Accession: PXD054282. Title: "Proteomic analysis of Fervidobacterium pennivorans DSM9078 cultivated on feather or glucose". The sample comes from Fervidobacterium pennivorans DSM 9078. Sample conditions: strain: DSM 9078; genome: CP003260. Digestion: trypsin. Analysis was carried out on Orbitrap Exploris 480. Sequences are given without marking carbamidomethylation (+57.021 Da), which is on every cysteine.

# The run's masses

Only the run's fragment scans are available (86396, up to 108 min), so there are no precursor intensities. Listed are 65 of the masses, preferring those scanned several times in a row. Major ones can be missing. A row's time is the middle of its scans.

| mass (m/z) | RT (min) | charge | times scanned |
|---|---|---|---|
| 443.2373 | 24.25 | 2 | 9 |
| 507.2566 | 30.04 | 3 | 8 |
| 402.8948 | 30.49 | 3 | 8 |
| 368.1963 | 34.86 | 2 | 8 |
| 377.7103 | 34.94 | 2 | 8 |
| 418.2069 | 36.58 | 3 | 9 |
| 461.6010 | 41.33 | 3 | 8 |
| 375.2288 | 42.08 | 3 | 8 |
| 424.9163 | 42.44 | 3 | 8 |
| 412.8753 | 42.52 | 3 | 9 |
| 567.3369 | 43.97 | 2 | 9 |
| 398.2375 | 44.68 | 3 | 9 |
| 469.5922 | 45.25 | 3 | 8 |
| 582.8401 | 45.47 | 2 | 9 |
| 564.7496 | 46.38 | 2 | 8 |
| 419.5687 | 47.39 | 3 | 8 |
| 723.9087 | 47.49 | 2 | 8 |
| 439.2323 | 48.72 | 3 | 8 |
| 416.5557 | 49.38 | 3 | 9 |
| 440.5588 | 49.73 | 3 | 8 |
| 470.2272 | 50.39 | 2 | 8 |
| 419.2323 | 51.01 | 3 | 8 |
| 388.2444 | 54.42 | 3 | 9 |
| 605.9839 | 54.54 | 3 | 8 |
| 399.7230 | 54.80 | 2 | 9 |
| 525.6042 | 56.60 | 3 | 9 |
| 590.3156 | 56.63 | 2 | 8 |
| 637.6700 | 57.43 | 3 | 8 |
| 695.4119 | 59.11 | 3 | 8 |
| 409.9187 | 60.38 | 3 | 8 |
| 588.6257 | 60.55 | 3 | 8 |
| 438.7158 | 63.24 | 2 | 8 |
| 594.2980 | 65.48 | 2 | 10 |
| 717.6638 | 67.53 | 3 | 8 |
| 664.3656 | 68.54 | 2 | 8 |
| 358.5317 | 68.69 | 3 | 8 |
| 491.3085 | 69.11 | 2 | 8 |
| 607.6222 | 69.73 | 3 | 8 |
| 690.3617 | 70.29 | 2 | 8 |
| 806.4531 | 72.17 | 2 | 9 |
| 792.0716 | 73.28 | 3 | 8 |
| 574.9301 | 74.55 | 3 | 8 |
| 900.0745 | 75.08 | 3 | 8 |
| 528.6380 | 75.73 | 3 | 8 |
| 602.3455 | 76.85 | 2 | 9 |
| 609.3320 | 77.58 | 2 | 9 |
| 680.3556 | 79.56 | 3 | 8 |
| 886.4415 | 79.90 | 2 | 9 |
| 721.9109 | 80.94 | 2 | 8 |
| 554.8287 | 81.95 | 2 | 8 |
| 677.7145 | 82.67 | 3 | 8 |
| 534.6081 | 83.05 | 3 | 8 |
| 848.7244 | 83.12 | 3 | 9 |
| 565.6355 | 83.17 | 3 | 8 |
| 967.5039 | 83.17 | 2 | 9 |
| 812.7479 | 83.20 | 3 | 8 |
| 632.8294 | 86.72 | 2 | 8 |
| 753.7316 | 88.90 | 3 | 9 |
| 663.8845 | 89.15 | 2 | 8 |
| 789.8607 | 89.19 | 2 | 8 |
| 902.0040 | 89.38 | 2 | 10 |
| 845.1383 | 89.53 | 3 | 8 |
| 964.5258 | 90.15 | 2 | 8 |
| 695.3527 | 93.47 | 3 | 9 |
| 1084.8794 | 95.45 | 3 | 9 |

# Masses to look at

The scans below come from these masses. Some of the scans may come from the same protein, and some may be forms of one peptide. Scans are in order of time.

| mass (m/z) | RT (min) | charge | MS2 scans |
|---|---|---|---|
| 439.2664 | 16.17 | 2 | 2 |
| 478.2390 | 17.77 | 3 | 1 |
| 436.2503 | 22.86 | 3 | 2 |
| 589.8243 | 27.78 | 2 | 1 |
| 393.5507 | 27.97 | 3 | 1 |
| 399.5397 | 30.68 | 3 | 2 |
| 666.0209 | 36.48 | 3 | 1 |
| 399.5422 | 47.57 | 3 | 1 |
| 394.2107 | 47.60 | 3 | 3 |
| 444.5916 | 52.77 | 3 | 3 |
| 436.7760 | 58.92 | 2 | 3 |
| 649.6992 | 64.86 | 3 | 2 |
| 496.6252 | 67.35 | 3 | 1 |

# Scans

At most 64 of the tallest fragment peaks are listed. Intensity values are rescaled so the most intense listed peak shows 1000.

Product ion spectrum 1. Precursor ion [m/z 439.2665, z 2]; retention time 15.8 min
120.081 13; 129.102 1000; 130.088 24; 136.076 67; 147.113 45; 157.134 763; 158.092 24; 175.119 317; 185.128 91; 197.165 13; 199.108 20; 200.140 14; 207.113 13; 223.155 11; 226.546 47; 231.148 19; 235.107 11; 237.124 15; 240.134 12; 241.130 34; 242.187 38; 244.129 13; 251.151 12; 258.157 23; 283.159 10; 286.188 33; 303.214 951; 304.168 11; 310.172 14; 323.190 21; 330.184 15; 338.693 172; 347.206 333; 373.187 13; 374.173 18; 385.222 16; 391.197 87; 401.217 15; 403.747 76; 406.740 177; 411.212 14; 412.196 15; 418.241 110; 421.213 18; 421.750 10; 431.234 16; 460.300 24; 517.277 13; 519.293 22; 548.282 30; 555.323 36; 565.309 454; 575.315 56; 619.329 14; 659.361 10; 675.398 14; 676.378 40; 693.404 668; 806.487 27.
Ion assignments: y1 = 175.12; y2 = 303.21; y3 = 418.24; y4 = 565.31; y4^2 = 283.16; y5 = 693.40; y5^2 = 347.21; y6 = 806.49; y6^2 = 403.75; b2 = 185.13; b5 = 575.32; y1-NH3 = 158.09; y2-NH3 = 286.19; y3-NH3 = 401.22; y4-NH3 = 548.28; y5-H2O = 675.40; y5-NH3 = 676.38; y5-NH3^2 = 338.69; a2 = 157.13; int IK = 242.19; int DK = 244.13; int KFD = 391.20; int KFDK = 519.29; immonium F = 120.08
Call: AIKFDKR (confidence 99%)
Source protein: Anti-sigma factor antagonist (Ferpe_1887, H9UEJ3)

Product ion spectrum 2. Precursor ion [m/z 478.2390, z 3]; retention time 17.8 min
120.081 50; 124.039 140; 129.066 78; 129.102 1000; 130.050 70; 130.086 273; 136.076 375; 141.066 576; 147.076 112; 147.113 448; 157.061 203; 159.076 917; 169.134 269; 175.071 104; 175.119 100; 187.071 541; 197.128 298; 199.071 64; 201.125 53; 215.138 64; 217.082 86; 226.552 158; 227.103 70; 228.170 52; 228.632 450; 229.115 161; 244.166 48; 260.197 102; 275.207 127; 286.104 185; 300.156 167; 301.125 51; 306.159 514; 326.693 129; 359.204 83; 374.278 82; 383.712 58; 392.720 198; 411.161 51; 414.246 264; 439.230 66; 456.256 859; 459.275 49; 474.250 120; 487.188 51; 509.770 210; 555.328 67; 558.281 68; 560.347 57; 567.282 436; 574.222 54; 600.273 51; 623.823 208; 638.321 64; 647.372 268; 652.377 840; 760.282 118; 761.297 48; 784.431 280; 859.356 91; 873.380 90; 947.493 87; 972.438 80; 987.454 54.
Ion assignments: y1 = 147.11; y2 = 275.21; y3 = 374.28; y6 = 647.37; y7 = 784.43; y7^2 = 392.72; y8 = 947.49; y8^2 = 474.25; y9^2 = 509.77; y10^2 = 567.28; y11^2 = 623.82; b2 = 187.07; b3 = 300.16; b8 = 873.38; y1-H2O = 129.10; y1-NH3 = 130.09; y7-H2O^2 = 383.71; y10-H2O^2 = 558.28; a2 = 159.08; int HSGE = 411.16; immonium Y = 136.08
Call: GEIDAYHSGEVKK (confidence 99%)
Source protein: Anti-sigma factor antagonist (Ferpe_1887, H9UEJ3)

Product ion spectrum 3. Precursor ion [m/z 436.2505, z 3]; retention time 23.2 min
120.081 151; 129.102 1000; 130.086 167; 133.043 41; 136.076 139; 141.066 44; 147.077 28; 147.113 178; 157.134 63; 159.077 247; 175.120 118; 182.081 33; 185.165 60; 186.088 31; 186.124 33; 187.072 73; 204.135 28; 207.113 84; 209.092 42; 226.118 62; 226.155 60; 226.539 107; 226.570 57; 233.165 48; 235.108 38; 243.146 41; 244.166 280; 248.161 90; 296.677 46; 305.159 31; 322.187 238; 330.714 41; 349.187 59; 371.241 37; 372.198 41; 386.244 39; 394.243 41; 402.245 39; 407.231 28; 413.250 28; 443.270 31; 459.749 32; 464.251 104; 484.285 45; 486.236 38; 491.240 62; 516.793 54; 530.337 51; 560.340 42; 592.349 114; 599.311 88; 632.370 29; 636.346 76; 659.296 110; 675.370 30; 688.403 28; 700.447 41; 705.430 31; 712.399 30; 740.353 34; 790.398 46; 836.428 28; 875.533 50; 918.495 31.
Ion assignments: y1 = 147.11; y2 = 248.16; y4 = 491.24; y6 = 675.37; y7 = 790.40; y8 = 918.50; y8^2 = 459.75; b5 = 632.37; y1-H2O = 129.10; y1-NH3 = 130.09; b3-H2O = 371.24; b3-H2O^2 = 186.12; immonium F = 120.08
Call: KFLKDAINETK (confidence 99%)
Source protein: Anti-sigma factor antagonist (Ferpe_1887, H9UEJ3)
Looks chimeric with: DANKGLIKGYPK (3+), giving b2 = 187.07; y2 = 244.17; y3 = 407.23; y4 = 464.25; b5 = 486.24; y5 = 592.35; y6 = 705.43; b7 = 712.40; y8 = 875.53

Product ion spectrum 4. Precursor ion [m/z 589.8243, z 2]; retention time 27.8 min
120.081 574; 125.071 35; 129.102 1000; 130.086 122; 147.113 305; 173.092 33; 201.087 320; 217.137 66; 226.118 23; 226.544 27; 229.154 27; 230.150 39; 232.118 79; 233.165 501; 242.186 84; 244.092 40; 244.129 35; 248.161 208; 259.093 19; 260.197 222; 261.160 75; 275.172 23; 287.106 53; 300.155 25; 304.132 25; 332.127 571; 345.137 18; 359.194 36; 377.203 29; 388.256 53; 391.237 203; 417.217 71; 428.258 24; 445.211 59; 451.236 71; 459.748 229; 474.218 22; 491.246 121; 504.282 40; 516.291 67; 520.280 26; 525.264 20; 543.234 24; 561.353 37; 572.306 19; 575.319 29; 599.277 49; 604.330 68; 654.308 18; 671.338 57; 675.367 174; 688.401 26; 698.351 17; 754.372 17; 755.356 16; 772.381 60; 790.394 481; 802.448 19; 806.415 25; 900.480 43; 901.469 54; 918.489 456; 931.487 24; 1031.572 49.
Compared with scan 3, this peptide measures about 128.10 Da lighter. The peaks in common include that scan's y1, y2, y4, y6, y7, y8 and y8^2. Moved by the same mass: that scan's b5 to 504.28 (b4 here).
Ion assignments: y1 = 147.11; y2 = 248.16; y3 = 377.20; y4 = 491.25; y5 = 604.33; y6 = 675.37; y7 = 790.39; y8 = 918.49; y8^2 = 459.75; y9 = 1031.57; y9^2 = 516.29; b2 = 261.16; b4 = 504.28; b5 = 575.32; b6 = 688.40; b7 = 802.45; b8 = 931.49; y1-H2O = 129.10; y1-NH3 = 130.09; y2-H2O = 230.15; y3-H2O = 359.19; y4-NH3 = 474.22; y7-H2O = 772.38; y8-H2O = 900.48; y8-NH3 = 901.47; y8-NH3^2 = 451.24; a2 = 233.17; int LK = 242.19; int NE = 244.09; int KD = 244.13; int DAI = 300.16; immonium F = 120.08
Call: FLKDAINETK (confidence 99%)
Source protein: Anti-sigma factor antagonist (Ferpe_1887, H9UEJ3)

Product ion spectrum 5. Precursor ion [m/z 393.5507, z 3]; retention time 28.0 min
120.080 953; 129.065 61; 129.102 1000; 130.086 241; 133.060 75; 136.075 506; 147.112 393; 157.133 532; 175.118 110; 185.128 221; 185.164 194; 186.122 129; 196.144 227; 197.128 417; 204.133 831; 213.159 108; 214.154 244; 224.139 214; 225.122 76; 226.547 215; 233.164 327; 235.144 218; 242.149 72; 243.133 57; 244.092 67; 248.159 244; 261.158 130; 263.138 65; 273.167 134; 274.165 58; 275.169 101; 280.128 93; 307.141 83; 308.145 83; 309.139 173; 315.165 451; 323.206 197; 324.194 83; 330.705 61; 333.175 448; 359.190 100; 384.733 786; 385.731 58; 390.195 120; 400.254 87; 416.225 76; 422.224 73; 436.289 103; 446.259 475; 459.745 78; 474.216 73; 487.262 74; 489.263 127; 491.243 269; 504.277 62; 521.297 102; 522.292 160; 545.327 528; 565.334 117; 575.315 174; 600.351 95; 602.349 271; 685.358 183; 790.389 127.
Same neutral mass as scan 4, at another charge and at about the same time. Shared peaks include scan 4's b2, b4, b5, y1, y2, y4, y7 and y8^2.
Ion assignments: y1 = 147.11; y2 = 248.16; y4 = 491.24; y7 = 790.39; y8^2 = 459.75; b2 = 261.16; b4 = 504.28; b5 = 575.32; y1-H2O = 129.10; y1-NH3 = 130.09; y3-H2O = 359.19; y4-NH3 = 474.22; b3-H2O^2 = 186.12; a2 = 233.16; int KDA = 315.17; immonium F = 120.08
Call: FLKDAINETK (confidence 99%)
Source protein: Anti-sigma factor antagonist (Ferpe_1887, H9UEJ3)

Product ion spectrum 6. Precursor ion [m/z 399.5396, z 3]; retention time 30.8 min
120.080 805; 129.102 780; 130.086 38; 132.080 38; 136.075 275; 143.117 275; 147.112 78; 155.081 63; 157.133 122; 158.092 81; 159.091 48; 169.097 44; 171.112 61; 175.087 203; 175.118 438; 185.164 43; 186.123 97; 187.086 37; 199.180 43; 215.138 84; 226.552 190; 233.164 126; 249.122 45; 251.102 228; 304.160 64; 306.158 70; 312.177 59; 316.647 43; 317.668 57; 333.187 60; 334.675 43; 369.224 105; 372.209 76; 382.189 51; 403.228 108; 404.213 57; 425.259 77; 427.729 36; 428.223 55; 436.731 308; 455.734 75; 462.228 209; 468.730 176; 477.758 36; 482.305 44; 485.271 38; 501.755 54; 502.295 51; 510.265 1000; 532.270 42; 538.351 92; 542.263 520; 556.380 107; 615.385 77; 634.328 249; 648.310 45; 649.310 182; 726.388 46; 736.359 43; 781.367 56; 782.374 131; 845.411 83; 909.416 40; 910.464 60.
Ion assignments: y1 = 175.12; y3 = 403.23; y6^2 = 404.21; y7^2 = 468.73; y8^2 = 542.26; y1-NH3 = 158.09; y6-CH4SO^2 = 372.21; y7-CH4SO^2 = 436.73; y8-CH4SO^2 = 510.27; a2 = 233.16; immonium F = 120.08
Call: IFEM[+15.9949]TRLDR (confidence 70%)
Source protein: Anti-sigma factor antagonist (Ferpe_1887, H9UEJ3), if the peptide is right

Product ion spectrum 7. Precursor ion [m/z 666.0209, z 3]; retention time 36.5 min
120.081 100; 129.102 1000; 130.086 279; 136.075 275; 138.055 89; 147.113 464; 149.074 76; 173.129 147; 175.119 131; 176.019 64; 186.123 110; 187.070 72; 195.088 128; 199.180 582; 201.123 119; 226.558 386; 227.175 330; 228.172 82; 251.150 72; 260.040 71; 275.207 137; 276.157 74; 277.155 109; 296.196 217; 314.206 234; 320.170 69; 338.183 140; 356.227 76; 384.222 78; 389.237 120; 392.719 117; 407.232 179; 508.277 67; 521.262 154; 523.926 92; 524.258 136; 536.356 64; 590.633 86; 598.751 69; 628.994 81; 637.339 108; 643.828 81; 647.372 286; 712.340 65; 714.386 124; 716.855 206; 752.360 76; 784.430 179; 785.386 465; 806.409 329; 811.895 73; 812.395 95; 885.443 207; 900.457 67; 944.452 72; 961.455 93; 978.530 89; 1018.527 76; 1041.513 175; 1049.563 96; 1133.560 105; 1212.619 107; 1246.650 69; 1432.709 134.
Relative to scan 2, the neutral mass is about 563.35 Da heavier. Shared peaks include that scan's y1, y2, y6, y7 and y7^2.
Ion assignments: y1 = 147.11; y2 = 275.21; y6 = 647.37; y7 = 784.43; y7^2 = 392.72; y9 = 1018.53; y10 = 1133.56; y11 = 1246.65; y13 = 1432.71; y13^2 = 716.86; y14^2 = 785.39; y16^2 = 885.44; y16^3 = 590.63; b2 = 227.18; b3 = 314.21; b9 = 978.53; b10 = 1049.56; b11 = 1212.62; b15^2 = 811.90; y1-H2O = 129.10; y1-NH3 = 130.09; b3-H2O = 296.20; a2 = 199.18; int IS-CO = 173.13; int GE = 187.07; int HG = 195.09; int IS = 201.12; int VK = 228.17; int IH = 251.15; int SIH-H2O = 320.17; int SIH = 338.18; immonium Y = 136.08; b15^2 M+1 = 812.40
Call: IISIHGEIDAYHSGEVKK (confidence 99%)
Source protein: Anti-sigma factor antagonist (Ferpe_1887, H9UEJ3)

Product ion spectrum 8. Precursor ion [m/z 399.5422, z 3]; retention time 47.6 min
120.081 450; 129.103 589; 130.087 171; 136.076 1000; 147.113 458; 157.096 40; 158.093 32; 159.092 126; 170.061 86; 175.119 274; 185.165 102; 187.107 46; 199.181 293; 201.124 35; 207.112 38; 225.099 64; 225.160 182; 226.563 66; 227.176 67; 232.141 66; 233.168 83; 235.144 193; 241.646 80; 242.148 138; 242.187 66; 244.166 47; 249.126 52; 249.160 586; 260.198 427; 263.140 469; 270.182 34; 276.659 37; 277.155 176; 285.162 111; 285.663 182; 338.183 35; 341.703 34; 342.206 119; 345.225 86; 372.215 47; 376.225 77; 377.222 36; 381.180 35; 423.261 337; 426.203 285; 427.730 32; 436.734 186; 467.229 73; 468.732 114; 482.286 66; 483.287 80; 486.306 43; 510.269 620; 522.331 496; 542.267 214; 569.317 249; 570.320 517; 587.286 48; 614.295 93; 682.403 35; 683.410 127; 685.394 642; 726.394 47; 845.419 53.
Ion assignments: y1 = 175.12; y7^2 = 468.73; y8^2 = 542.27; y1-NH3 = 158.09; y7-CH4SO^2 = 436.73; y8-CH4SO^2 = 510.27; a2 = 233.17; immonium F = 120.08
Call: IFEM[+15.9949]TRLDR (confidence 25%)
Source protein: Anti-sigma factor antagonist (Ferpe_1887, H9UEJ3), if the peptide is right

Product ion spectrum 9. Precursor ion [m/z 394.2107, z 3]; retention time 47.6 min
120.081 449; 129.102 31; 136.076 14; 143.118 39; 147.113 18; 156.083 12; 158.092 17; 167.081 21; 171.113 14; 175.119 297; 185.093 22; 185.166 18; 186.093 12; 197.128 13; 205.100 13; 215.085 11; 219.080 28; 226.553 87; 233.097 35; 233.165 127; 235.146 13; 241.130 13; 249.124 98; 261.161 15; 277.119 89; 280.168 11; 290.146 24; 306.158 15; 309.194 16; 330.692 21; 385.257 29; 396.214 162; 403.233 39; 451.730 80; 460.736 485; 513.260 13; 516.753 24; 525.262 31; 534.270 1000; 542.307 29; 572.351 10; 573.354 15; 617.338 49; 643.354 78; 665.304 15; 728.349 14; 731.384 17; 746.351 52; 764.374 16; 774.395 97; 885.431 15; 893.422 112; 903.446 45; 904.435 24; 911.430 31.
Ion assignments: y1 = 175.12; y2 = 290.15; y3 = 403.23; y4^2 = 280.17; y5^2 = 330.69; y6^2 = 396.21; y7^2 = 460.74; y8^2 = 534.27; b2 = 261.16; y1-NH3 = 158.09; y4-NH3 = 542.31; y5-NH3 = 643.35; y6-NH3 = 774.40; y7-H2O^2 = 451.73; y8-H2O^2 = 525.26; a2 = 233.17; int MT-CO = 205.10; int MT-H2O = 215.09; int MT = 233.10; int FE-CO = 249.12; int FE = 277.12; immonium F = 120.08
Call: IFEMTRLDR (confidence 99%)
Source protein: Anti-sigma factor antagonist (Ferpe_1887, H9UEJ3)

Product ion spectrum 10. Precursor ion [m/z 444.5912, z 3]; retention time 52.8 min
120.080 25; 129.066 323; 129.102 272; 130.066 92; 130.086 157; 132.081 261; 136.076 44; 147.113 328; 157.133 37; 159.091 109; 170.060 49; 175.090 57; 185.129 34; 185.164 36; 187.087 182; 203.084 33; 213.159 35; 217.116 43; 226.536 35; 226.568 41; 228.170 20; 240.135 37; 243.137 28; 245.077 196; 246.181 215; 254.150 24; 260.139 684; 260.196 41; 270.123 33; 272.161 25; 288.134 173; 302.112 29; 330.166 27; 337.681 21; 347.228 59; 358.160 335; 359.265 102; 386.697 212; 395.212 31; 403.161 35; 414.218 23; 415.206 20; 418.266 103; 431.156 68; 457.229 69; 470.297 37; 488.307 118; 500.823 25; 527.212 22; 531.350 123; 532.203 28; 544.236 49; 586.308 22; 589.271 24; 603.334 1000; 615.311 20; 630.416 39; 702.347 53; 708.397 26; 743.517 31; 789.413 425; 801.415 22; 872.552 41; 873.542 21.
Ion assignments: y1 = 147.11; y2 = 260.20; y3 = 347.23; y4 = 418.27; y5 = 531.35; y6 = 630.42; y8 = 872.55; y9^2 = 500.82; b2 = 203.08; b6 = 702.35; b7 = 801.42; y1-H2O = 129.10; y1-NH3 = 130.09; a2 = 175.09
Call: MAEKELVLASLK (confidence 99%)
Source protein: Anti-sigma factor antagonist (Ferpe_1887, H9UEJ3)

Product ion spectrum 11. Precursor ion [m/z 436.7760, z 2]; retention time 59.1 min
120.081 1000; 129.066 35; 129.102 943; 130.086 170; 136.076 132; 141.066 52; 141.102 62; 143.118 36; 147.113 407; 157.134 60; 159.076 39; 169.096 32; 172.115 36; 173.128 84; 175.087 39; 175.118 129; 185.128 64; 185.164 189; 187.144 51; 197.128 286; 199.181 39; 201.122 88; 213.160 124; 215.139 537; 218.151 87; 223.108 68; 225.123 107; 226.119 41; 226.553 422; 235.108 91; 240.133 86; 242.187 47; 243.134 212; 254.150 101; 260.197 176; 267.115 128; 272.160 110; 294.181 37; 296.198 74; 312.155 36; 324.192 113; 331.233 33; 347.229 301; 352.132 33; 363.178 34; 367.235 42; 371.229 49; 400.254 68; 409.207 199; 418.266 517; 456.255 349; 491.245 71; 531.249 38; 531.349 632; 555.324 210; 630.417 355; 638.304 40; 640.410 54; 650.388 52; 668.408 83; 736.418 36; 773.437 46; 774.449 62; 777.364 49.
Compared with scan 10, this peptide measures about 459.21 Da lighter. Recurring here: that scan's y1, y2, y3, y4, y5 and y6. Shifted by that mass: scan 10's b6 to 243.13 (b2 here).
Ion assignments: y1 = 147.11; y2 = 260.20; y3 = 347.23; y4 = 418.27; y5 = 531.35; y6 = 630.42; b2 = 243.13; y1-H2O = 129.10; y1-NH3 = 130.09; y2-H2O = 242.19; y4-H2O = 400.25; y4-NH3^2 = 201.12; b2-H2O = 225.12; b3-H2O = 324.19; a2 = 215.14; int LAS-H2O = 254.15; int LAS = 272.16; int VLAS = 371.23
Call: ELVLASLK (confidence 99%)
Source protein: Anti-sigma factor antagonist (Ferpe_1887, H9UEJ3)

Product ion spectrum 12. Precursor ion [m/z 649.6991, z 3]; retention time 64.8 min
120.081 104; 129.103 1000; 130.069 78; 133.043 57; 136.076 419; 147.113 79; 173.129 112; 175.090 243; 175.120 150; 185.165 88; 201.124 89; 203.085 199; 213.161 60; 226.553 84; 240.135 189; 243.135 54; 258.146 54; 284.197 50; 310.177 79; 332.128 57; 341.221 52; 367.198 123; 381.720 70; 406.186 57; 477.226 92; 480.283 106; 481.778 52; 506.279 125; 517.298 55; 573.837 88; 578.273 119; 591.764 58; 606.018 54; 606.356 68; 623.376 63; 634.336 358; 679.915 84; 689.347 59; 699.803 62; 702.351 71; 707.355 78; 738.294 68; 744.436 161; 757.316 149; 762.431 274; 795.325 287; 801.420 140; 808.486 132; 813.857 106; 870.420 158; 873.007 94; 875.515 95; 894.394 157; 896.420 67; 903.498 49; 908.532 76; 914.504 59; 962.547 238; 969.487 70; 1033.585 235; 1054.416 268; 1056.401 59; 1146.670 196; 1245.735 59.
Compared with scan 10, the neutral mass is about 615.32 Da heavier. The peaks in common include that scan's b2, b6 and b7. Moved by the same mass: scan 10's y1 to 762.43 (y6 here), y2 to 875.52 (y7 here), y3 to 962.55 (y8 here), y4 to 1033.59 (y9 here), y5 to 1146.67 (y10 here).
Ion assignments: y1 = 175.12; y4 = 506.28; y5 = 634.34; y6 = 762.43; y6^2 = 381.72; y7 = 875.52; y8 = 962.55; y8^2 = 481.78; y9 = 1033.59; y9^2 = 517.30; y10 = 1146.67; y10^2 = 573.84; y11 = 1245.74; y11^2 = 623.38; y12^2 = 679.92; y13^2 = 744.44; y14^2 = 808.49; y15^2 = 873.01; y16^2 = 908.53; y16^3 = 606.02; b2 = 203.09; b3 = 332.13; b6 = 702.35; b7 = 801.42; b8 = 914.50; a2 = 175.09; int SL-CO = 173.13; int LV-CO = 185.17; int SL = 201.12; int LV = 213.16; int EK-H2O = 240.14; int EL = 243.14; int EK = 258.15; int VLA = 284.20; y16^3 M+1 = 606.36
Call: MAEKELVLASLKQTVMR (confidence 99%)
Source protein: Anti-sigma factor antagonist (Ferpe_1887, H9UEJ3)

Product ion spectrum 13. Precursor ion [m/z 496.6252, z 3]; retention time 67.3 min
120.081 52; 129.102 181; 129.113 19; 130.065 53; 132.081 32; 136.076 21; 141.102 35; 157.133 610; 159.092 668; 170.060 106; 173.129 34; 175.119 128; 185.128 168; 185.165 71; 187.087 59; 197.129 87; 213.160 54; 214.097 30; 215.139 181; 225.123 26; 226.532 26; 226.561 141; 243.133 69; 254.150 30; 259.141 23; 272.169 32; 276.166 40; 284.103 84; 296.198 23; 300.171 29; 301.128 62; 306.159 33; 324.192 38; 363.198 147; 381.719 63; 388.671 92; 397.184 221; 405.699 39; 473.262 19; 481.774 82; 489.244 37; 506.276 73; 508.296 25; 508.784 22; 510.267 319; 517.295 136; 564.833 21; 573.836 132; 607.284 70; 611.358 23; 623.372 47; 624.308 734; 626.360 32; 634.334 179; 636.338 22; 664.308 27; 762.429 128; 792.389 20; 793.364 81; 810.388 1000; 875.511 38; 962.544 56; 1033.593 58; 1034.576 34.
Against scan 12, this peptide measures about 459.22 Da lighter. Recurring here: that scan's y6, y6^2, y7, y8, y8^2, y9^2, y10^2 and y11^2. Moved by the same mass: that scan's b6 to 243.13 (b2 here).
Ion assignments: y1 = 175.12; y2 = 306.16; y4 = 506.28; y5 = 634.33; y6 = 762.43; y6^2 = 381.72; y7 = 875.51; y8 = 962.54; y8^2 = 481.77; y9^2 = 517.30; y10^2 = 573.84; y11^2 = 623.37; b2 = 243.13; y4-NH3 = 489.24; y8-NH3^2 = 473.26; y9-NH3^2 = 508.78; y10-H2O^2 = 564.83; b2-H2O = 225.12; b3-H2O = 324.19; a2 = 215.14; immonium R = 129.11
Call: ELVLASLKQTVMR (confidence 99%)
Source protein: Anti-sigma factor antagonist (Ferpe_1887, H9UEJ3)

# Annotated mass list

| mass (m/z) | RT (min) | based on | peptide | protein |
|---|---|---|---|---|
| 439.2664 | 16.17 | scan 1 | AIKFDKR | Anti-sigma factor antagonist (H9UEJ3) |
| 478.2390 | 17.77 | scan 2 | GEIDAYHSGEVKK | Anti-sigma factor antagonist (H9UEJ3) |
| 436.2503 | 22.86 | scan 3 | KFLKDAINETK | Anti-sigma factor antagonist (H9UEJ3) |
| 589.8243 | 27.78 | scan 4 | FLKDAINETK | Anti-sigma factor antagonist (H9UEJ3) |
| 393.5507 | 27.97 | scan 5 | FLKDAINETK | Anti-sigma factor antagonist (H9UEJ3) |
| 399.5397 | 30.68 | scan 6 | IFEM[+15.9949]TRLDR (uncertain) | Anti-sigma factor antagonist (H9UEJ3), if the peptide is right |
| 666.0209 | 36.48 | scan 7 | IISIHGEIDAYHSGEVKK | Anti-sigma factor antagonist (H9UEJ3) |
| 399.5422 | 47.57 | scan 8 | IFEM[+15.9949]TRLDR (only a guess) | Anti-sigma factor antagonist (H9UEJ3), if the peptide is right |
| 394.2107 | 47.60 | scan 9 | IFEMTRLDR | Anti-sigma factor antagonist (H9UEJ3) |
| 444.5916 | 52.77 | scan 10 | MAEKELVLASLK | Anti-sigma factor antagonist (H9UEJ3) |
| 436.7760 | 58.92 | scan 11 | ELVLASLK | Anti-sigma factor antagonist (H9UEJ3) |
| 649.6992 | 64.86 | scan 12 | MAEKELVLASLKQTVMR | Anti-sigma factor antagonist (H9UEJ3) |
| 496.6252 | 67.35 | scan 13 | ELVLASLKQTVMR | Anti-sigma factor antagonist (H9UEJ3) |

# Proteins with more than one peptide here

- Scans 1, 2, 3, 4, 5, 7, 9, 10, 11, 12 and 13: 10 peptides of Anti-sigma factor antagonist (Ferpe_1887, H9UEJ3). These scans cover residues 2-8, 15-42 and 73-98 of its 109 residues. Scans 6 and 8 may belong here too.